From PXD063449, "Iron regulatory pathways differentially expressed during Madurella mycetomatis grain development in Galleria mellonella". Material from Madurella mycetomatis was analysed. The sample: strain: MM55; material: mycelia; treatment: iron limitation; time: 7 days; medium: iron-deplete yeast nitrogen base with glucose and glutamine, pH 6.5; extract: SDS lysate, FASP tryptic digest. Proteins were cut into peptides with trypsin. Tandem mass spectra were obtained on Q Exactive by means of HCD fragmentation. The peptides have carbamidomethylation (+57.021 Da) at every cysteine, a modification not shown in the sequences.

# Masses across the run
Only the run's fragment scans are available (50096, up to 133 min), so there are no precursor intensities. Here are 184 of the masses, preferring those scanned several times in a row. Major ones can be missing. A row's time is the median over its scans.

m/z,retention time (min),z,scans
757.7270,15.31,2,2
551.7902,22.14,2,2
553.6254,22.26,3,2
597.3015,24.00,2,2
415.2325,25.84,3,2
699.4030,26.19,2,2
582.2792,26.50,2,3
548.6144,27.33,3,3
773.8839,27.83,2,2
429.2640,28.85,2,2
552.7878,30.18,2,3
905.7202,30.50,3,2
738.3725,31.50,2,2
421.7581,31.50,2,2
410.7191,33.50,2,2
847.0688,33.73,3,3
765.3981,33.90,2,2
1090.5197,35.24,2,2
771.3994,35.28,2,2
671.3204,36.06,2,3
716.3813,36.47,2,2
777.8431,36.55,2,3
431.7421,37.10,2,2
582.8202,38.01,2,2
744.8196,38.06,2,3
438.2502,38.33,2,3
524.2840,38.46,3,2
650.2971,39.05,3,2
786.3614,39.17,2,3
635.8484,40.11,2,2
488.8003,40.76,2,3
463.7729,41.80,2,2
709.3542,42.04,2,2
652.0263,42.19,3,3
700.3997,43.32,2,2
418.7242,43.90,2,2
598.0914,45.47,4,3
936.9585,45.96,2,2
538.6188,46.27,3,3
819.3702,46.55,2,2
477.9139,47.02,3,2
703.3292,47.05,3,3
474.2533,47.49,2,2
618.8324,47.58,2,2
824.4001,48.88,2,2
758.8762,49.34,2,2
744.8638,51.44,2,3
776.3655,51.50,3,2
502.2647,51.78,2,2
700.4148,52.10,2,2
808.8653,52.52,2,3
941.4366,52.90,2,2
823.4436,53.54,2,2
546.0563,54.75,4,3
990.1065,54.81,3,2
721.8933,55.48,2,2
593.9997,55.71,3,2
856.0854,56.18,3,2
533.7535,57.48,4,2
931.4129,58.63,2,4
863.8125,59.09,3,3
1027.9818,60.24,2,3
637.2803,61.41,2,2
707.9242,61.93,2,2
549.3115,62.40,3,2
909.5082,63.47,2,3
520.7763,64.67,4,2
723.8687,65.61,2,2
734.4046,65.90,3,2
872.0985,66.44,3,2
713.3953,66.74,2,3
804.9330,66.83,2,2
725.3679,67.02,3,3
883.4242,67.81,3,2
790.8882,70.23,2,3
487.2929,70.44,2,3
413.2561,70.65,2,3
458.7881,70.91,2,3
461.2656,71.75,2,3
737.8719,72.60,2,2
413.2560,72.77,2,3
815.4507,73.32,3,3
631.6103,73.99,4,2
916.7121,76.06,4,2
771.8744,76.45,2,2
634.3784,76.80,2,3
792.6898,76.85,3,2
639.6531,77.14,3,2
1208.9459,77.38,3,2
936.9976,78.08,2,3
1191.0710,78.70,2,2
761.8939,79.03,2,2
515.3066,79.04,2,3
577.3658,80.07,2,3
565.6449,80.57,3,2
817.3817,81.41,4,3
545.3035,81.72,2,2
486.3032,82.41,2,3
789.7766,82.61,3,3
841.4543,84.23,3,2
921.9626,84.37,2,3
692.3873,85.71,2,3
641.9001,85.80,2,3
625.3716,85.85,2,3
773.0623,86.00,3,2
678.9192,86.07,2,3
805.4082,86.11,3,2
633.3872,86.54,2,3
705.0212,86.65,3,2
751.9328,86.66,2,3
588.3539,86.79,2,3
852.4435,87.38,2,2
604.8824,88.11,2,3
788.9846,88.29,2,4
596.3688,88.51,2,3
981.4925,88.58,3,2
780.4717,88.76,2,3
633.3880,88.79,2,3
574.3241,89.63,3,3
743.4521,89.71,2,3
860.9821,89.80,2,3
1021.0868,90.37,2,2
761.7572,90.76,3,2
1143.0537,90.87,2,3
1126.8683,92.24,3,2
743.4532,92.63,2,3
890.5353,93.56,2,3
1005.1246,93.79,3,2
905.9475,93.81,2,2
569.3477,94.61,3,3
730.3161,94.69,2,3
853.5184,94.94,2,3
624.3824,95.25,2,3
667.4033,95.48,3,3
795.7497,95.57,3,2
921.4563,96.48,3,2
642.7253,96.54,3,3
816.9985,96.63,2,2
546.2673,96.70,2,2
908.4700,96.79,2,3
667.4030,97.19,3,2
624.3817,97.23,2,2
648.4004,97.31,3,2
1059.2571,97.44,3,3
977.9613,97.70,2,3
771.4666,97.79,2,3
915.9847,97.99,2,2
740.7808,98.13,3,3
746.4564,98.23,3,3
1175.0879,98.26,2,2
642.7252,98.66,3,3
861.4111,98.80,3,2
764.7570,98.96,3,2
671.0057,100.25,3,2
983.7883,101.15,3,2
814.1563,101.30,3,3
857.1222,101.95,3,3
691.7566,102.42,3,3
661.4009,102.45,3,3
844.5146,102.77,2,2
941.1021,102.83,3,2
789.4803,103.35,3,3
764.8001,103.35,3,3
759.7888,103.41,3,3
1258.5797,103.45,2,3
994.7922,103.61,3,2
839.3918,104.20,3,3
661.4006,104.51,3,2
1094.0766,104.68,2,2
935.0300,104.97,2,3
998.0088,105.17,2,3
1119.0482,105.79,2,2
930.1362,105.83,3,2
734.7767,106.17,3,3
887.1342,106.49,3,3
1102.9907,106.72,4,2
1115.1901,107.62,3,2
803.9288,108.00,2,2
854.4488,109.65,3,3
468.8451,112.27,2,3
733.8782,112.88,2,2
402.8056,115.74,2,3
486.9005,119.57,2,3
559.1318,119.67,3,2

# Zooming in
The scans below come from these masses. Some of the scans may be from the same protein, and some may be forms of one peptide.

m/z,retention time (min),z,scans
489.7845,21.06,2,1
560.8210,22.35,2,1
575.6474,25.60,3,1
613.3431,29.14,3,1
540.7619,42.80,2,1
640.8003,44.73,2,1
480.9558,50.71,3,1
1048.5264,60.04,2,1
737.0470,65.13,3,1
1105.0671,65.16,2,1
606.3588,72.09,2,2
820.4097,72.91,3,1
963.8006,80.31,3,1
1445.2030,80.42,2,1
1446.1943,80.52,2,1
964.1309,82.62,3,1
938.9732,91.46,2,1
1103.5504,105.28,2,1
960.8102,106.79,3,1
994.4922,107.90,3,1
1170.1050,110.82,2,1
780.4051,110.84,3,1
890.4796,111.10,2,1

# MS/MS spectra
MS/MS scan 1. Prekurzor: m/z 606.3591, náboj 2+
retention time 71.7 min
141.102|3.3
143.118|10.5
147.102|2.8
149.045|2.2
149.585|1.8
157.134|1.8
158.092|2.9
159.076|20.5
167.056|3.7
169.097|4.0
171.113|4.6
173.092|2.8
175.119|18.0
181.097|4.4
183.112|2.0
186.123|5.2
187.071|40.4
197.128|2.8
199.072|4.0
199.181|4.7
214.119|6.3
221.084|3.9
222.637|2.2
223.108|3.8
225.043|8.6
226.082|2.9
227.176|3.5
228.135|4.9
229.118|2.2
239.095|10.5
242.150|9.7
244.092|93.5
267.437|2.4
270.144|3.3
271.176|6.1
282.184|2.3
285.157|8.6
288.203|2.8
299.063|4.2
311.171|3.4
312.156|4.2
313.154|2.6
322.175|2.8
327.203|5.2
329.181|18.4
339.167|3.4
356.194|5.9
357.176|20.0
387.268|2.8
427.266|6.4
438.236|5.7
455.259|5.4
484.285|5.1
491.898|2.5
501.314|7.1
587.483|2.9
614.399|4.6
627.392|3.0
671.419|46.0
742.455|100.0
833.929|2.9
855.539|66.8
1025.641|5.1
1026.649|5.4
Marked peaks: y7 (742.455), b3 (244.092), y8 (855.539), y6 (671.419), b2 (187.071), a2 (159.076), b4 (357.176), a4 (329.181), y1 (175.119), internal GL-CO (143.118), internal AGL (242.150), internal GLN (285.157), y4 (501.314), internal NV (214.119), y2-NH3 (271.176), internal AGLN (356.194), y10 isotope (1026.649), internal NV-CO (186.123), internal LNV (327.203), y4-NH3 (484.285), y10 (1025.641), internal LN (228.135), internal LI-CO (199.181), internal GL (171.113), y5 (614.399), internal LI (227.176), b4-H2O (339.167), b3-H2O (226.082), y1-NH3 (158.092), y3 (387.268), y2 (288.203)
Sequence: DAGLIAGLNVLR, 99%
From: Heat shock 70 kDa protein (MMYC01_202034, A0A175WDC7)

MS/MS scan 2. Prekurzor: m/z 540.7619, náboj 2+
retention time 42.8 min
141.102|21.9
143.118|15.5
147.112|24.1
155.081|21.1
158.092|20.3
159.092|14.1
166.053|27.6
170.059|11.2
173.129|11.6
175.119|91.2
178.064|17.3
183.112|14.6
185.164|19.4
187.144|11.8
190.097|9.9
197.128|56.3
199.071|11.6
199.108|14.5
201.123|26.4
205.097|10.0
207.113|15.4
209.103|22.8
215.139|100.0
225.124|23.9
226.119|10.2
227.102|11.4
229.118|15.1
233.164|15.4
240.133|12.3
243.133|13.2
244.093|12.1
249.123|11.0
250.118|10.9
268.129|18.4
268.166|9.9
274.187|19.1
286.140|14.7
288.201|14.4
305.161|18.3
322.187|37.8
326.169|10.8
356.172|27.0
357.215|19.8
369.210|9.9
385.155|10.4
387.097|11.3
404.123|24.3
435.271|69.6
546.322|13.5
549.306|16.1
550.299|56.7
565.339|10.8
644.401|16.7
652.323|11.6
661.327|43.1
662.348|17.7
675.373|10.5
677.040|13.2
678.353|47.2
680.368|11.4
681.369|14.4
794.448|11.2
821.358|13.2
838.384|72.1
Marked peaks: a2 (215.139), y1 (175.119), y6 (838.384), y3 (435.271), y4 (550.299), y5 (678.353), y5-NH3 (661.327), y2 (322.187), internal DL-CO (201.123), internal CQD (404.123), b2-H2O (225.124), y1-NH3 (158.092), y2-NH3 (305.161), internal DL (229.118), b2 (243.133), y6-NH3 (821.358), internal QD (244.093), b3-H2O (385.155)
Sequence: ELCQDLFR, 99%
From: Heat shock 70 kDa protein (MMYC01_202034, A0A175WDC7)

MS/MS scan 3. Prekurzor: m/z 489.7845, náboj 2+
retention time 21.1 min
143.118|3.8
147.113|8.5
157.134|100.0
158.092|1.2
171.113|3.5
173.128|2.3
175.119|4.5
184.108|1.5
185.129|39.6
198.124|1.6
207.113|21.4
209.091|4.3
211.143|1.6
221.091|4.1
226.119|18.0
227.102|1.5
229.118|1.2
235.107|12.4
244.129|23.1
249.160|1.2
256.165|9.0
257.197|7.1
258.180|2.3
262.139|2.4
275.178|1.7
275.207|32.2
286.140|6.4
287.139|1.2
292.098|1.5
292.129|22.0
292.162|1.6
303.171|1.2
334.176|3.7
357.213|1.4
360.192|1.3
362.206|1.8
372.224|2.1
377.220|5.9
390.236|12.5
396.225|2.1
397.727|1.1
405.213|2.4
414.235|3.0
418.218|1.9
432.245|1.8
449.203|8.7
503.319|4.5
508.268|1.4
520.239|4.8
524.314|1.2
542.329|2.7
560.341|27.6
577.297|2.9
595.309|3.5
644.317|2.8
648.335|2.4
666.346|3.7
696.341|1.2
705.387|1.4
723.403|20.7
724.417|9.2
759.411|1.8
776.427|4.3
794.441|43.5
Marked peaks: a2 (157.134), y7 (794.441), b2 (185.129), y2 (275.207), y5 (560.341), internal DK (244.129), internal AYG (292.129), internal AY-CO (207.113), y6 (723.403), y3 (390.236), internal AY (235.107), b3 (256.165), internal YGLD (449.203), y1 (147.113), y2-H2O (257.197), internal GLD (286.140), y4 (503.319), y7-H2O (776.427), internal YG (221.091), internal GL-CO (143.118), internal YGL (334.176), internal GL (171.113), internal GLDK (414.235), y5-H2O (542.329), internal IAYG (405.213), y2-NH3 (258.180), y3-H2O (372.224), y6++ (362.206), internal LDK (357.213), y6-H2O (705.387), internal LD (229.118), y7++ (397.727)
Sequence: AIAYGLDKK, 99%
From: Heat shock 70 kDa protein (MMYC01_202034, A0A175WDC7)

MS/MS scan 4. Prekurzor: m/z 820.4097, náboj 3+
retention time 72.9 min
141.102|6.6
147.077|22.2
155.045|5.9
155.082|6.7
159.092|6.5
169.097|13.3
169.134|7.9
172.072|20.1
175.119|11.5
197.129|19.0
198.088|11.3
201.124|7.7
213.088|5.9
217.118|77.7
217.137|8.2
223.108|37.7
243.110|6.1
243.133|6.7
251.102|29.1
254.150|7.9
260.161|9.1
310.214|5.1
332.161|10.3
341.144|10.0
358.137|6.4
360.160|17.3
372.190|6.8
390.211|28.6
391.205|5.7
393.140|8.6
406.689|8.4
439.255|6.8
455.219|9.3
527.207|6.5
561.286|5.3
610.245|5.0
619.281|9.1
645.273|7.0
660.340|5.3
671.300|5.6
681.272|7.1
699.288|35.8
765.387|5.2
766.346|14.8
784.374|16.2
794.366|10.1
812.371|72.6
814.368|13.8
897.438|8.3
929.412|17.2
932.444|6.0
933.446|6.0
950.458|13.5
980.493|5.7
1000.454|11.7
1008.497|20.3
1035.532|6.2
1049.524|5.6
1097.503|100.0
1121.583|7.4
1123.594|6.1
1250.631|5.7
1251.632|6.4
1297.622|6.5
Marked peaks: y9 (1097.503), a2 (223.108), b2 (251.102), y3 (390.211), y7 (929.412), y6 (766.346), b10 (950.458), y8 (1000.454), y1 (175.119), internal PAY (332.161), y5 (619.281), internal VSNA (372.190), y11 (1297.622), b10-NH3 (933.446), b10-H2O (932.444), b11 (1049.524), b7-H2O (660.340), b8 (765.387)
Sequence: SYLGGTVSNAVITVPAYFNDSQR, 99%
From: Heat shock 70 kDa protein (MMYC01_202034, A0A175WDC7)

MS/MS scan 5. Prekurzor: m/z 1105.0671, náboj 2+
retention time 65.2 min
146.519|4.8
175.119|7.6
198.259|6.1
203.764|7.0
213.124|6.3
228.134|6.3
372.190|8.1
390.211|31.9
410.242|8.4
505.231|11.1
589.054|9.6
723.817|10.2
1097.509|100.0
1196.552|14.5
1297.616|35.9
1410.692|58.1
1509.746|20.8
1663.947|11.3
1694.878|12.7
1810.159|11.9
Relative to scan 4, the neutral mass is about 250.09 Da lighter. The peaks in common include that scan's y1, y3, y9 and y11.
Marked peaks: y9 (1097.509), y12 (1410.692), y11 (1297.616), y3 (390.211), y13 (1509.746), y10 (1196.552), y15 (1694.878), y4 (505.231), b5-H2O (410.242), internal VSNA (372.190), y1 (175.119), b3 (228.134)
Sequence: LGGTVSNAVITVPAYFNDSQR, 99%
From: Heat shock 70 kDa protein (MMYC01_202034, A0A175WDC7)

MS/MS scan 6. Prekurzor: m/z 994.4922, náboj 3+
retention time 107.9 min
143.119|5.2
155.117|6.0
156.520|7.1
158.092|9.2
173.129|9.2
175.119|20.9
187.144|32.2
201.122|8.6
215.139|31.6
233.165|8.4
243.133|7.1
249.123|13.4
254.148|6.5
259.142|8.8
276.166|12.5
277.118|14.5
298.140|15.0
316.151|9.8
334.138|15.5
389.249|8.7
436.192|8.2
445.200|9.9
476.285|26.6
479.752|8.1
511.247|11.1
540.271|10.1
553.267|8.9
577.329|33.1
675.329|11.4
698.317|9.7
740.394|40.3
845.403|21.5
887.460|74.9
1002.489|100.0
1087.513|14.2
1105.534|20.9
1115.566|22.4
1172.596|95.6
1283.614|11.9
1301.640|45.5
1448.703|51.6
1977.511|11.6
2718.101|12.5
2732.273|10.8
Marked peaks: y8 (1002.489), y10 (1172.596), y7 (887.460), y12 (1448.703), y11 (1301.640), y6 (740.394), y5 (577.329), a2 (187.144), b2 (215.139), y4 (476.285), y9 (1115.566), b9-H2O (845.403), b11 (1105.534), y1 (175.119), internal FEG (334.138), internal IDS-H2O (298.140), internal FE (277.118), b11-H2O (1087.513), internal FE-CO (249.123), y2 (276.166), y11-H2O (1283.614), b7 (675.329), internal IDS (316.151), internal LS-CO (173.129), y1-NH3 (158.092), y2-NH3 (259.142), y3 (389.249), internal LS (201.122), internal IE (243.133)
Sequence: TLSSSAQTSIEIDSLFEGIDFYTSITR, 99%
From: Heat shock 70 kDa protein (MMYC01_202034, A0A175WDC7)

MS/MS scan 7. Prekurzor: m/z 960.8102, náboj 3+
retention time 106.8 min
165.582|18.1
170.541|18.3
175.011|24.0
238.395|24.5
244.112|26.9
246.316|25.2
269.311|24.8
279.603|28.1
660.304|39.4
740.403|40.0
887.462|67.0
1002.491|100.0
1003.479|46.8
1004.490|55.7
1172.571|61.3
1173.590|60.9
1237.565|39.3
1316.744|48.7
Relative to scan 6, the neutral mass is about 101.05 Da lighter. The peaks in common include scan 6's y7 and y8. Shifted by that mass: scan 6's b11 to 1004.490 (b10 here).
Marked peaks: y8 (1002.491), y7 (887.462), b10 (1004.490)
Sequence: LSSSAQTSIEIDSLFEGIDFYTSITR, 60%; something unlisted, 40%
From: Heat shock 70 kDa protein (MMYC01_202034, A0A175WDC7), if the peptide is right

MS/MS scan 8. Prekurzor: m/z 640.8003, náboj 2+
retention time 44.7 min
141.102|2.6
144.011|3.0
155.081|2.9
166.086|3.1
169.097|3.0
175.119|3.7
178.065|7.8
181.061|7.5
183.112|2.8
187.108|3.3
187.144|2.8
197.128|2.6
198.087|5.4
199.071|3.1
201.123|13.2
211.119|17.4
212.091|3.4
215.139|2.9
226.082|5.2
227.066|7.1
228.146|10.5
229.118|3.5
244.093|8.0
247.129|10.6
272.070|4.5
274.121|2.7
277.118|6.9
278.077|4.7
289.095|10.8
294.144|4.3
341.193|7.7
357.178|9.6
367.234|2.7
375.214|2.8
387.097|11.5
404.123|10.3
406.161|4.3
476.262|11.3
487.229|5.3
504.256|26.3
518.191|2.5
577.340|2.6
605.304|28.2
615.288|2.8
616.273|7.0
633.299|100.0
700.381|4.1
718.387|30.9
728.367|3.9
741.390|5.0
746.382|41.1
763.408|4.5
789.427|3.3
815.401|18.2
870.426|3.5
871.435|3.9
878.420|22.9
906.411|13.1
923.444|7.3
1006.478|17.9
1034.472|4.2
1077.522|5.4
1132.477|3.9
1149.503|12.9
Marked peaks: b5 (633.299), b6 (746.382), a6 (718.387), a5 (605.304), b4 (504.256), a7 (878.420), a8 (1006.478), b2-NH3 (211.119), b7 (906.411), b9 (1149.503), a4 (476.262), internal CQ (289.095), y2 (247.129), b2 (228.146), internal CQD (404.123), y3-H2O (357.178), internal QD (244.093), b5-NH3 (616.273), internal FE (277.118), b4-NH3 (487.229), internal FEE (406.161), b8 (1034.472), b6-H2O (728.367), b9-NH3 (1132.477), y2-H2O (229.118), b3 (375.214), b5-H2O (615.288), internal LC (274.121), y4-NH3 (518.191)
Sequence: ARFEELCQDL, 99%
From: Heat shock 70 kDa protein (MMYC01_202034, A0A175WDC7)

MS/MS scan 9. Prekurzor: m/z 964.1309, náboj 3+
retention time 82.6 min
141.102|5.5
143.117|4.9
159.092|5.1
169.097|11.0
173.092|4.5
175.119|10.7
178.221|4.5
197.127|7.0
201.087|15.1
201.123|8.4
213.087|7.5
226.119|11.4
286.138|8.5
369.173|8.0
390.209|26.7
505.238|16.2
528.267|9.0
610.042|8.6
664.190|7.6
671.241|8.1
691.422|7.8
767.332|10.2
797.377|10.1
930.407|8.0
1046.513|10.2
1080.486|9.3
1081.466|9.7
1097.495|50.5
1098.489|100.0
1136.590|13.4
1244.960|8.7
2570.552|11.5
Against scan 5, this peptide measures about 681.25 Da heavier. Shared peaks include scan 5's y1, y3 and y4.
Marked peaks: y9 (1098.489), y3 (390.209), y4 (505.238), internal AE (201.087), internal PA (169.097), y1 (175.119), y6 (767.332), y9-NH3 (1081.466), y9-H2O (1080.486), internal TV (201.123), y7 (930.407), b2-H2O (213.087), internal VP (197.127), internal PA-CO (141.102), internal TA (173.092)
Sequence: ETAESYLGGTVSNAVITVPAYFN(deam)DSQR, 60%; something unlisted, 40%
From: Heat shock 70 kDa protein (MMYC01_202034, A0A175WDC7), if the peptide is right

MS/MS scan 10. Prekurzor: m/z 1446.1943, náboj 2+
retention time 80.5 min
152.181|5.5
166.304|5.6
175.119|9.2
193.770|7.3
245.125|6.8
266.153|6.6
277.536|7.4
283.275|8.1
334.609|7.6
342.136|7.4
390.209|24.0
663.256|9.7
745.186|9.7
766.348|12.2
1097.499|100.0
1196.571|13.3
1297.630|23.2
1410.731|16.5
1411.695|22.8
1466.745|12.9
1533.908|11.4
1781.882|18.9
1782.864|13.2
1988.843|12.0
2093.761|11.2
Marked peaks: y9 (1097.499), y3 (390.209), y11 (1297.630), y10 (1196.571), y16 (1782.864), y6 (766.348), b6-H2O (663.256), y1 (175.119)
Sequence: ETAESYLGGTVSN(deam)AVITVPAYFNDSQR via the M+1 peak, 70%; ETAESYLGGTVSNAVITVPAYFNDSQR via the M+2 peak, 20%
Either deamidation, or the instrument picked a heavier isotope.
From: Heat shock 70 kDa protein (MMYC01_202034, A0A175WDC7)

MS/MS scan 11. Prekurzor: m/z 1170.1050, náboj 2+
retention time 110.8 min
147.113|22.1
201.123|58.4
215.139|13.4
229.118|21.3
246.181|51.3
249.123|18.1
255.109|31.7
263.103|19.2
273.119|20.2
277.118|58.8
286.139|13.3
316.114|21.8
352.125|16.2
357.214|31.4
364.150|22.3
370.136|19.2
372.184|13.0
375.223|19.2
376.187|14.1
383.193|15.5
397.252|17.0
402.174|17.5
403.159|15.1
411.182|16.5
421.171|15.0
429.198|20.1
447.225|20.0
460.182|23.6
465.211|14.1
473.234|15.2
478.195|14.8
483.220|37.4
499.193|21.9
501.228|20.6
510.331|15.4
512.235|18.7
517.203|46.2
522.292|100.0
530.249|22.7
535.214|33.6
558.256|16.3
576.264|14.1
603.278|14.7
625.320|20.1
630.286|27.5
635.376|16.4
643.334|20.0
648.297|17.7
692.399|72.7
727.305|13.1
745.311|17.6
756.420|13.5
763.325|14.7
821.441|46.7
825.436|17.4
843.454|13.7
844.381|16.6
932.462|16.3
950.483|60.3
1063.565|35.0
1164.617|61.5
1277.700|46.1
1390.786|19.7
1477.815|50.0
Marked peaks: y4 (522.292), y6 (692.399), y10 (1164.617), y8 (950.483), internal FE (277.118), a2 (201.123), y2 (246.181), y13 (1477.815), y7 (821.441), y11 (1277.700), b6-H2O (483.220), y9 (1063.565), y3-H2O (357.214), b7-H2O (630.286), internal TFD (364.150), y1 (147.113), internal EEG (316.114), b2 (229.118), b6 (501.228), internal GGGT (273.119), internal IEEG (429.198), internal EGIF (447.225), y12 (1390.786), y3 (375.223), internal FD (263.103), internal TF (249.123), b7 (648.297), b8-H2O (745.311), b9-H2O (844.381), y5 (635.376), a6 (473.234), internal GTFD (421.171), b8 (763.325), internal FEV (376.187), internal LT (215.139), b3 (286.139)
Sequence: DLGGGTFDVSLLTIEEGIFEVK, 99%
From: Heat shock 70 kDa protein (MMYC01_202034, A0A175WDC7)

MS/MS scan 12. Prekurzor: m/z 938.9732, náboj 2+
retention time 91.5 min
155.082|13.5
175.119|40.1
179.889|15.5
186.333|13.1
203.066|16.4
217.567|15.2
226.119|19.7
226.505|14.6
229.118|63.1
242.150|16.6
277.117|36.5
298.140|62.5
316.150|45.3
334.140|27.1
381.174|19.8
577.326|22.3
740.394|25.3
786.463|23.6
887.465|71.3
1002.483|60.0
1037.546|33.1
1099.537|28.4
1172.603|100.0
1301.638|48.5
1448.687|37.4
Against scan 6, this peptide measures about 1104.52 Da lighter. Shared peaks include scan 6's y1, y5, y6, y7, y8, y10, y11 and y12.
Marked peaks: y10 (1172.603), y7 (887.465), b2 (229.118), b3-H2O (298.140), y8 (1002.483), y11 (1301.638), b3 (316.150), y1 (175.119), y12 (1448.687), internal FE (277.117), internal FEG (334.140), y6 (740.394), y5 (577.326), internal DS (203.066)
Sequence: IDSLFEGIDFYTSITR, 99%
From: Heat shock 70 kDa protein (MMYC01_202034, A0A175WDC7)

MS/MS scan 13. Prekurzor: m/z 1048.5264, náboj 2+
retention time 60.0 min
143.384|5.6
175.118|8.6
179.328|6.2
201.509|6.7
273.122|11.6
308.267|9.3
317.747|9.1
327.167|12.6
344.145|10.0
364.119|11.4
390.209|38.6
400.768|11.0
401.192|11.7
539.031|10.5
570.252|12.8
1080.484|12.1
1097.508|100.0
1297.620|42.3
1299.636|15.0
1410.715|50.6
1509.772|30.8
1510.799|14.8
Relative to scan 5, this peptide measures about 113.08 Da lighter. The peaks in common include that scan's y1, y3, y9, y11, y12 and y13.
Marked peaks: y9 (1097.508), y12 (1410.715), y11 (1297.620), y3 (390.209), y13 (1509.772), b7-NH3 (570.252), y9-NH3 (1080.484), internal SNA (273.122), y1 (175.118)
Sequence: GGTVSNAVITVPAYFNDSQR, 90%
From: Heat shock 70 kDa protein (MMYC01_202034, A0A175WDC7)

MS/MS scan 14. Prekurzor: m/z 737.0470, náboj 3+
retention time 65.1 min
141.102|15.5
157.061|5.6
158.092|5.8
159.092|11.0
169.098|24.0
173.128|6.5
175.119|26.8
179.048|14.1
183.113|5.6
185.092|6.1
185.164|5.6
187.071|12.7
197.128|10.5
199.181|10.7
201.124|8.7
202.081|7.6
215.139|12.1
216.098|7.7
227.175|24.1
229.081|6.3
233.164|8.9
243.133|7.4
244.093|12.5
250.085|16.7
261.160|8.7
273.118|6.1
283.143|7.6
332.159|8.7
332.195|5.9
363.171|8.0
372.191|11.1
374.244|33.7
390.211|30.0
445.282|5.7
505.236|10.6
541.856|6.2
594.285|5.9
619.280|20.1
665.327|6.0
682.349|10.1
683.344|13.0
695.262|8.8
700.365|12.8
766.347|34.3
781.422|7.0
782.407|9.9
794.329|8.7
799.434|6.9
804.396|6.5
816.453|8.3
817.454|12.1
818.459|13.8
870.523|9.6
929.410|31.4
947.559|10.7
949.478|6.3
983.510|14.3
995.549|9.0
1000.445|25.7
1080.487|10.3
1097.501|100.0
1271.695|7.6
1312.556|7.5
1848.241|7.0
The same neutral mass as scan 5, at another charge and at about the same time. Recurring here: scan 5's y1, y3, y4 and y9.
Marked peaks: y9 (1097.501), y6 (766.347), y7 (929.410), y3 (390.211), y1 (175.119), y8 (1000.445), internal PA (169.098), y5 (619.280), internal PA-CO (141.102), b8 (700.365), internal IT (215.139), internal VSNA (372.191), y4 (505.236), internal VP (197.128), b8-H2O (682.349), b9-NH3 (782.407), b11-H2O (995.549), internal TV (201.124), internal PAY (332.159), internal SQ (216.098), internal SN (202.081), b9-H2O (781.422), b9 (799.434), internal TV-CO (173.128), internal SNA (273.118), y1-NH3 (158.092), internal TV-H2O (183.113)
Sequence: LGGTVSNAVITVPAYFNDSQR, 99%
From: Heat shock 70 kDa protein (MMYC01_202034, A0A175WDC7)

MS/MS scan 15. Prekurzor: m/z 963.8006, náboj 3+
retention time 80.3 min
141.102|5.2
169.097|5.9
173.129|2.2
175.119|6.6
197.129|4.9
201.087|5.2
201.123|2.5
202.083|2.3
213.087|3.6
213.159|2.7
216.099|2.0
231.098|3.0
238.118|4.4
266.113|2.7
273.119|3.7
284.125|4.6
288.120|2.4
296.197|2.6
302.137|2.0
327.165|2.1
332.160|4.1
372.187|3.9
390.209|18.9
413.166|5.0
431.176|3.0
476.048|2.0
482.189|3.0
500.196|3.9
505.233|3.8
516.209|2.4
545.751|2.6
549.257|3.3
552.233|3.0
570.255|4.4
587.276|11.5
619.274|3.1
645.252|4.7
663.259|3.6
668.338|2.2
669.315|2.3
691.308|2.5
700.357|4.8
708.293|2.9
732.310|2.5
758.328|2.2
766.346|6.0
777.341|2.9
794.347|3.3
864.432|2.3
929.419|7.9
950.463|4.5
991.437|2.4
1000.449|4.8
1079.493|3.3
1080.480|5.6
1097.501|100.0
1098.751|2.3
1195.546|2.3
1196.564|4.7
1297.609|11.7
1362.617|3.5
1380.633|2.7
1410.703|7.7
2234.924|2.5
Compared with scan 4, the neutral mass is about 430.17 Da heavier. Recurring here: that scan's y1, y3, y5, y6, y7, y8, y9 and y11. Shifted by that mass: scan 4's b8 to 1195.546 (b12 here), b10 to 1380.633 (b14 here).
Marked peaks: y9 (1097.501), y3 (390.209), y11 (1297.609), y7 (929.419), y12 (1410.703), y1 (175.119), y6 (766.346), internal PA (169.097), y9-NH3 (1080.480), internal PA-CO (141.102), internal AE (201.087), b4-H2O (413.166), internal VP (197.129), y8 (1000.449), y10 (1196.564), b3-H2O (284.125), internal PAY (332.160), internal VSNA (372.187), b5-H2O (500.196), y4 (505.233), internal SNA (273.119), b2-H2O (213.087), b6-H2O (663.259), b14-H2O (1362.617), y9++ (549.257), b7 (794.347), y9-H2O (1079.493), y5 (619.274), b4 (431.176), b2 (231.098), internal PAYFND (708.293), internal VI (213.159), b14 (1380.633), internal TV (201.123), b10-H2O (991.437), internal AES (288.120), internal SN (202.083), b12 (1195.546), internal TV-CO (173.129), b3 (302.137), internal SQ (216.099)
Sequence: ETAESYLGGTVSNAVITVPAYFNDSQR, 99%
From: Heat shock 70 kDa protein (MMYC01_202034, A0A175WDC7)

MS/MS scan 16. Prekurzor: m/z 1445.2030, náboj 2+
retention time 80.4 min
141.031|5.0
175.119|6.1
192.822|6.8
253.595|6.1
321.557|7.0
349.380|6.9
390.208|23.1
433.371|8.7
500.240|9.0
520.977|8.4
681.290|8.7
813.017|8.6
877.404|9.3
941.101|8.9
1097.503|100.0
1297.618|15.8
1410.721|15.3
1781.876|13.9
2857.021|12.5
The same neutral mass as scan 15, at another charge and at about the same time. The peaks in common include scan 15's y1, y3, y9, y11 and y12.
Marked peaks: y9 (1097.503), y3 (390.208), y11 (1297.618), y12 (1410.721), y16 (1781.876), y1 (175.119)
Sequence: ETAESYLGGTVSNAVITVPAYFNDSQR, 60%; something unlisted, 40%
From: Heat shock 70 kDa protein (MMYC01_202034, A0A175WDC7), if the peptide is right

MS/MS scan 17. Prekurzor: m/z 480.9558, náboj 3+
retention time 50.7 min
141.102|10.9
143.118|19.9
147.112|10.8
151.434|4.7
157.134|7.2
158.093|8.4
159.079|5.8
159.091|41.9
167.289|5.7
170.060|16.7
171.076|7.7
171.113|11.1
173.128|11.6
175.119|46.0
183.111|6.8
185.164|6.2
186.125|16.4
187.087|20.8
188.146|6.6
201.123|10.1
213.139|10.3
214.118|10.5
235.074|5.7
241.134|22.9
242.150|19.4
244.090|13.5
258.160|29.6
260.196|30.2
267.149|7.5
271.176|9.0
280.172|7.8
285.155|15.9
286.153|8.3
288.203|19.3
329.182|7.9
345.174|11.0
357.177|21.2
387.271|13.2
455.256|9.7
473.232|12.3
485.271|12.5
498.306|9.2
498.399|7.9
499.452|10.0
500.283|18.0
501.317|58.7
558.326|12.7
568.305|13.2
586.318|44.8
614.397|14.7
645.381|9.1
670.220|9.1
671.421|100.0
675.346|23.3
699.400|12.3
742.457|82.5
Against scan 1, this peptide measures about 229.14 Da heavier. Shared peaks include scan 1's y1, y2, y3, y4, y5, y6 and y7. Moved by the same mass: that scan's b3 to 473.232 (b5 here), b4 to 586.318 (b6 here).
Marked peaks: y6 (671.421), y7 (742.457), y4 (501.317), y1 (175.119), b6 (586.318), internal DAGL (357.177), internal GL-CO (143.118), internal AGL (242.150), y2 (288.203), internal NV-CO (186.125), internal GLN (285.155), y5 (614.397), internal DAG (244.090), b6-H2O (568.305), y3 (387.271), a6 (558.326), b5 (473.232), b7 (699.400), internal GL (171.113), b3 (345.174), internal NV (214.118), y2-NH3 (271.176), y1-NH3 (158.093)
Sequence: TKDAGLIAGLNVLR, 99%
From: Heat shock 70 kDa protein (MMYC01_202034, A0A175WDC7)

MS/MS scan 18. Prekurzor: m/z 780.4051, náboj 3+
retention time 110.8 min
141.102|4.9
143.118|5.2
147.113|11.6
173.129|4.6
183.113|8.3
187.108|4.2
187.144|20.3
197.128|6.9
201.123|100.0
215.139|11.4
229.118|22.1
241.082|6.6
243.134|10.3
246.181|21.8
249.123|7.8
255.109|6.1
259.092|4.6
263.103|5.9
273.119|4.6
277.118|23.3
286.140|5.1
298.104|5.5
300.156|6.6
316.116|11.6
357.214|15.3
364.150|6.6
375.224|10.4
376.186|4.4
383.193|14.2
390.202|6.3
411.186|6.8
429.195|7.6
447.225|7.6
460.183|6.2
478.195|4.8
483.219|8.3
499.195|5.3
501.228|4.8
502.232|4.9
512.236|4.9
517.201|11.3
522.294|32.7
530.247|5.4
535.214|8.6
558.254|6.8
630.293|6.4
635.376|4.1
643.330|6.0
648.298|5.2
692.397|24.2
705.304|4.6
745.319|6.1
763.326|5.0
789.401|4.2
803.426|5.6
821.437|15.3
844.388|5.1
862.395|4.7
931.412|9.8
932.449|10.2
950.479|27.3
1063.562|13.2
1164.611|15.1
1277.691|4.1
The same neutral mass as scan 11, in a different charge state and at about the same time. The peaks in common include that scan's y4, y5, y6, y7, y8, y9, y10 and y11.
Marked peaks: a2 (201.123), y4 (522.294), y8 (950.479), y6 (692.397), internal FE (277.118), b2 (229.118), y2 (246.181), internal LT-CO (187.144), y7 (821.437), y3-H2O (357.214), y10 (1164.611), y9 (1063.562), internal EEG (316.116), y1 (147.113), internal LT (215.139), y3 (375.224), internal IE (243.134), b10-H2O (931.412), b6-H2O (483.219), internal TF (249.123), internal EGIF (447.225), internal IEEG (429.195), internal LT-H2O (197.128), internal EGI (300.156), internal TFD (364.150), internal EE-H2O (241.082), b7-H2O (630.293), internal IFE (390.202), b8-H2O (745.319), internal FD (263.103), y7-H2O (803.426), internal EEG-H2O (298.104), b7 (648.298), b9-H2O (844.388), b3 (286.140), b8 (763.326), b6 (501.228), b9 (862.395), internal GGGT (273.119), internal EE (259.092), internal FEV (376.186), internal VS (187.108), y11 (1277.691), y5 (635.376)
Sequence: DLGGGTFDVSLLTIEEGIFEVK, 99%
From: Heat shock 70 kDa protein (MMYC01_202034, A0A175WDC7)

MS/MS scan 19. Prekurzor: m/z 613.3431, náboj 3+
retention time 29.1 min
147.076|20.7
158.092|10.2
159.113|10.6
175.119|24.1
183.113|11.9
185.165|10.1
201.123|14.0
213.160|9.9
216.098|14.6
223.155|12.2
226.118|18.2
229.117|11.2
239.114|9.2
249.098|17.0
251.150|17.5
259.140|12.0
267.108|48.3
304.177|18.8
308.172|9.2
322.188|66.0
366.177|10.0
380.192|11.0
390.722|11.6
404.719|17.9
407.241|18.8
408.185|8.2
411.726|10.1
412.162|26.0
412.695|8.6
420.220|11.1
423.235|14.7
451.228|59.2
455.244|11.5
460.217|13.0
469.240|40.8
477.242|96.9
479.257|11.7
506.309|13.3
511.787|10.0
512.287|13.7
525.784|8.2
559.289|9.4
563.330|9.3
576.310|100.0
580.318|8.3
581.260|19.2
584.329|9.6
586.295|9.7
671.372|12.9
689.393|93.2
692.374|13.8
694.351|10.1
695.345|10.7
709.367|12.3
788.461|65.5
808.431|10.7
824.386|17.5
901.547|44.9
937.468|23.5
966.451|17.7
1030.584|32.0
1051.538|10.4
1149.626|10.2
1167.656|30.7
Marked peaks: y6 (576.310), y5 (477.242), y7 (689.393), y8 (788.461), internal HE (267.108), y9 (901.547), b8++ (469.240), y10 (1030.584), y11 (1167.656), y1 (175.119), b8 (937.468), b7++ (404.719), internal HE-H2O (249.098), internal SQ (216.098), a2 (201.123), y5-NH3 (460.217), b6 (671.372), y2-NH3 (259.140), b2 (229.117), y4 (420.220), internal HEI (380.192), b7 (808.431), y1-NH3 (158.092), b10 (1149.626), internal IV-CO (185.165), internal VHE (366.177), internal IV (213.160), y11++ (584.329), y6-NH3 (559.289), internal HE-CO (239.114), b9++ (525.784)
Sequence: IDKSQVHEIVLVGGSTR, 99%
From: Heat shock 70 kDa protein (MMYC01_202034, A0A175WDC7)

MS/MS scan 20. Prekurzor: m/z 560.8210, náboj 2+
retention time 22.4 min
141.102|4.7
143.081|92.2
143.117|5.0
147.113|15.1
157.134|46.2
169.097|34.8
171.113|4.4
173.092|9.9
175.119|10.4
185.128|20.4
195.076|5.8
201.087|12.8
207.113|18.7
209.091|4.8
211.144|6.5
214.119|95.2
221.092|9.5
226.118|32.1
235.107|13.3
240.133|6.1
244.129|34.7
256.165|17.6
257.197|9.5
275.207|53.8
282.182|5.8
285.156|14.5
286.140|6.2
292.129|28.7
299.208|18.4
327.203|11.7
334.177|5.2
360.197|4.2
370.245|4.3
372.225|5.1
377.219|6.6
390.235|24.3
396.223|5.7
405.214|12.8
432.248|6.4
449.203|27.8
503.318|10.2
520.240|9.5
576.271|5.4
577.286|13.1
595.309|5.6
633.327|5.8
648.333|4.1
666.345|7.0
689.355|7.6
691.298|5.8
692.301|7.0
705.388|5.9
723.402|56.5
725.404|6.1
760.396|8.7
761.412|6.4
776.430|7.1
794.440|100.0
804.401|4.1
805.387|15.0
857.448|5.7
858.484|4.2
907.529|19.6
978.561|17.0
Relative to scan 3, the neutral mass is about 142.07 Da heavier. Shared peaks include scan 3's y1, y2, y3, y4, y6 and y7. Shifted by that mass: that scan's b2 to 327.203 (b4 here).
Marked peaks: y7 (794.440), b3 (214.119), b2 (143.081), y6 (723.402), y2 (275.207), internal AI-CO (157.134), internal DK (244.129), internal AYG (292.129), internal YGLD (449.203), y3 (390.235), internal AI (185.128), y8 (907.529), internal AY-CO (207.113), a4 (299.208), internal AAI (256.165), y9 (978.561), y1 (147.113), internal AY (235.107), internal IAYG (405.214), b4 (327.203), y4 (503.318), internal YG (221.092), y2-H2O (257.197), y7-H2O (776.430), internal GLD (286.140), y6-H2O (705.388), internal YGL (334.177), y3-H2O (372.225), internal GL-CO (143.117), internal GL (171.113)
Sequence: AAAIAYGLDKK, 99%
From: Heat shock 70 kDa protein (MMYC01_202034, A0A175WDC7)

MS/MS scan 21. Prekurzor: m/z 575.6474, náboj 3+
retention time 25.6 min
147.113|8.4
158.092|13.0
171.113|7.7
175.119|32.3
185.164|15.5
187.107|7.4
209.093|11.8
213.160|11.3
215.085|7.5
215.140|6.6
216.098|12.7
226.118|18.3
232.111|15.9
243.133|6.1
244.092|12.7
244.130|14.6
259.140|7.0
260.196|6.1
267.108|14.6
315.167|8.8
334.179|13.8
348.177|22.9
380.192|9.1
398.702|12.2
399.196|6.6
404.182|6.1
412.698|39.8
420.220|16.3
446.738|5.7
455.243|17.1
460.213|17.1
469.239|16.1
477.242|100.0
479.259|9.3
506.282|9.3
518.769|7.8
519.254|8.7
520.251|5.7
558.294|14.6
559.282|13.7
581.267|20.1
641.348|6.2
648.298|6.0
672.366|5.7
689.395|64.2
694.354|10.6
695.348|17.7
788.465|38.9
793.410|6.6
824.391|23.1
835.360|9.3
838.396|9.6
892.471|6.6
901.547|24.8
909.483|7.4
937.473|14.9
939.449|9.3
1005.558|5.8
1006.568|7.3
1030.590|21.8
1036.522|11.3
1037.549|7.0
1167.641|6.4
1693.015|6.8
Against scan 19, this peptide measures about 113.09 Da lighter. The peaks in common include that scan's y1, y4, y5, y7, y8, y9, y10 and y11. Shifted by that mass, divided by the ion's charge: that scan's b6 to 558.294 (b5 here), b7 to 695.348 (b6 here), b7++ to 348.177 (b6++ here), b8 to 824.391 (b7 here), b8++ to 412.698 (b7++ here).
Marked peaks: y5 (477.242), y7 (689.395), b7++ (412.698), y8 (788.465), y1 (175.119), y9 (901.547), b7 (824.391), b6++ (348.177), y10 (1030.590), b2-H2O (226.118), b6 (695.348), y5-NH3 (460.213), y4 (420.220), b8++ (469.239), internal IV-CO (185.164), b8 (937.473), internal HE (267.108), b2 (244.130), b5 (558.294), y6-NH3 (559.282), y1-NH3 (158.092), internal SQ (216.098), internal IV (213.160), internal VHEI (479.259), internal HEI (380.192), internal SQV (315.167), b9++ (518.769), a8 (909.483), y2-NH3 (259.140), internal EI-CO (215.140), y11 (1167.641), b7-NH3++ (404.182), internal EI (243.133), y7-NH3 (672.366)
Sequence: DKSQVHEIVLVGGSTR, 99%
From: Heat shock 70 kDa protein (MMYC01_202034, A0A175WDC7)

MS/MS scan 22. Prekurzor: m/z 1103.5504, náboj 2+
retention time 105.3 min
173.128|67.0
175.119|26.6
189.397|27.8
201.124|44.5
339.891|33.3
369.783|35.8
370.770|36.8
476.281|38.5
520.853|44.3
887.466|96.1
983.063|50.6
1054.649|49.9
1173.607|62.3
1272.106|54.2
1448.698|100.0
Relative to scan 12, this peptide measures about 329.15 Da heavier. The peaks in common include that scan's y1, y7 and y12.
Marked peaks: y12 (1448.698), y7 (887.466), a2 (173.128), b2 (201.124), y4 (476.281), y1 (175.119)
Sequence: SIEIDSLFEGIDFYTSITR, 90%
From: Heat shock 70 kDa protein (MMYC01_202034, A0A175WDC7)

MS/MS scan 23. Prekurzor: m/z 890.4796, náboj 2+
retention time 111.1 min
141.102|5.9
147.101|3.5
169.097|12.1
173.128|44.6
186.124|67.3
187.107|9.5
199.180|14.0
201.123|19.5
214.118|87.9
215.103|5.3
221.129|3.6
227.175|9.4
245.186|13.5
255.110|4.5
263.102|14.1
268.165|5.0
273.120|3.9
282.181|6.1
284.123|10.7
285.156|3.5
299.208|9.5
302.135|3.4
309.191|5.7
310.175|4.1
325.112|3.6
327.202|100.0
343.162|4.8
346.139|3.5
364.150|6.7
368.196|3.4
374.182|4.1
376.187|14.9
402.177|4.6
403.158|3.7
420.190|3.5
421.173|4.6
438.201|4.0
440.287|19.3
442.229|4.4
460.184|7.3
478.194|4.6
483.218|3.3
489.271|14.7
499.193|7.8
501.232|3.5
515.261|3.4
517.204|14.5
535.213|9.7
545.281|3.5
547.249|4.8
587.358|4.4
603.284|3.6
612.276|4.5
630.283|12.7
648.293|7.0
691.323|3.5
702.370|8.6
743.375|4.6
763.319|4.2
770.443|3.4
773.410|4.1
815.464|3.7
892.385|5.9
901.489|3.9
Marked peaks: b3 (327.202), b2 (214.118), a2 (186.124), internal SL-CO (173.128), internal SL (201.123), b4 (440.287), internal IFD (376.187), internal LIFD (489.271), internal FD (263.102), y2 (245.186), internal VS-H2O (169.097), internal DVS-H2O (284.123), internal VS (187.107), a3 (299.208), y2-H2O (227.175), internal TFD (364.150), b3-H2O (309.191), internal DV (215.103), internal DLGG (343.162), internal GTFD (421.173), b5 (587.358), b3-NH3 (310.175), internal GGGT (273.120), b7 (815.464), internal TFD-H2O (346.139), internal LGGG (285.156), internal DVS (302.135)
Sequence: NVLIFDLGGGTFDVSLL, 90%
From: Heat shock 70 kDa protein (MMYC01_202034, A0A175WDC7)

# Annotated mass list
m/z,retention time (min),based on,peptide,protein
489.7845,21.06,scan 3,AIAYGLDKK,Heat shock 70 kDa protein (A0A175WDC7)
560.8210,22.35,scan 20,AAAIAYGLDKK,Heat shock 70 kDa protein (A0A175WDC7)
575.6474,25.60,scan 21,DKSQVHEIVLVGGSTR,Heat shock 70 kDa protein (A0A175WDC7)
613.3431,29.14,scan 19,IDKSQVHEIVLVGGSTR,Heat shock 70 kDa protein (A0A175WDC7)
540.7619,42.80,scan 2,ELCQDLFR,Heat shock 70 kDa protein (A0A175WDC7)
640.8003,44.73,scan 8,ARFEELCQDL,Heat shock 70 kDa protein (A0A175WDC7)
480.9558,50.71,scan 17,TKDAGLIAGLNVLR,Heat shock 70 kDa protein (A0A175WDC7)
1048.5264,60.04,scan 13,GGTVSNAVITVPAYFNDSQR,Heat shock 70 kDa protein (A0A175WDC7)
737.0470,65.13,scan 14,LGGTVSNAVITVPAYFNDSQR,Heat shock 70 kDa protein (A0A175WDC7)
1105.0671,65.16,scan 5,LGGTVSNAVITVPAYFNDSQR,Heat shock 70 kDa protein (A0A175WDC7)
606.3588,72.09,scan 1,DAGLIAGLNVLR,Heat shock 70 kDa protein (A0A175WDC7)
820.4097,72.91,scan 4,SYLGGTVSNAVITVPAYFNDSQR,Heat shock 70 kDa protein (A0A175WDC7)
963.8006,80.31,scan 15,ETAESYLGGTVSNAVITVPAYFNDSQR,Heat shock 70 kDa protein (A0A175WDC7)
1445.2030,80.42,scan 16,ETAESYLGGTVSNAVITVPAYFNDSQR (uncertain),"Heat shock 70 kDa protein (A0A175WDC7), if the peptide is right"
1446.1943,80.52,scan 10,ETAESYLGGTVSN(deam)AVITVPAYFNDSQR via the M+1 peak (uncertain),Heat shock 70 kDa protein (A0A175WDC7)
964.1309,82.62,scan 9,ETAESYLGGTVSNAVITVPAYFN(deam)DSQR (uncertain),"Heat shock 70 kDa protein (A0A175WDC7), if the peptide is right"
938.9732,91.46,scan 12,IDSLFEGIDFYTSITR,Heat shock 70 kDa protein (A0A175WDC7)
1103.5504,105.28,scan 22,SIEIDSLFEGIDFYTSITR,Heat shock 70 kDa protein (A0A175WDC7)
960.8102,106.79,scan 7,LSSSAQTSIEIDSLFEGIDFYTSITR (uncertain),"Heat shock 70 kDa protein (A0A175WDC7), if the peptide is right"
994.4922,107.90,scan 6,TLSSSAQTSIEIDSLFEGIDFYTSITR,Heat shock 70 kDa protein (A0A175WDC7)
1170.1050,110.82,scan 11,DLGGGTFDVSLLTIEEGIFEVK,Heat shock 70 kDa protein (A0A175WDC7)
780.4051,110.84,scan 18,DLGGGTFDVSLLTIEEGIFEVK,Heat shock 70 kDa protein (A0A175WDC7)
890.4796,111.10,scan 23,NVLIFDLGGGTFDVSLL,Heat shock 70 kDa protein (A0A175WDC7)

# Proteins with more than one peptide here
- Scans 1, 2, 3, 4, 5, 6, 8, 10, 11, 12, 13, 14, 15, 17, 18, 19, 20, 21, 22 and 23: 17 peptides of Heat shock 70 kDa protein (MMYC01_202034, A0A175WDC7). These scans cover residues 127-153, 156-169, 176-186, 192-218, 261-299 and 314-330 of its 639 residues. Scans 7, 9 and 16 may belong here too.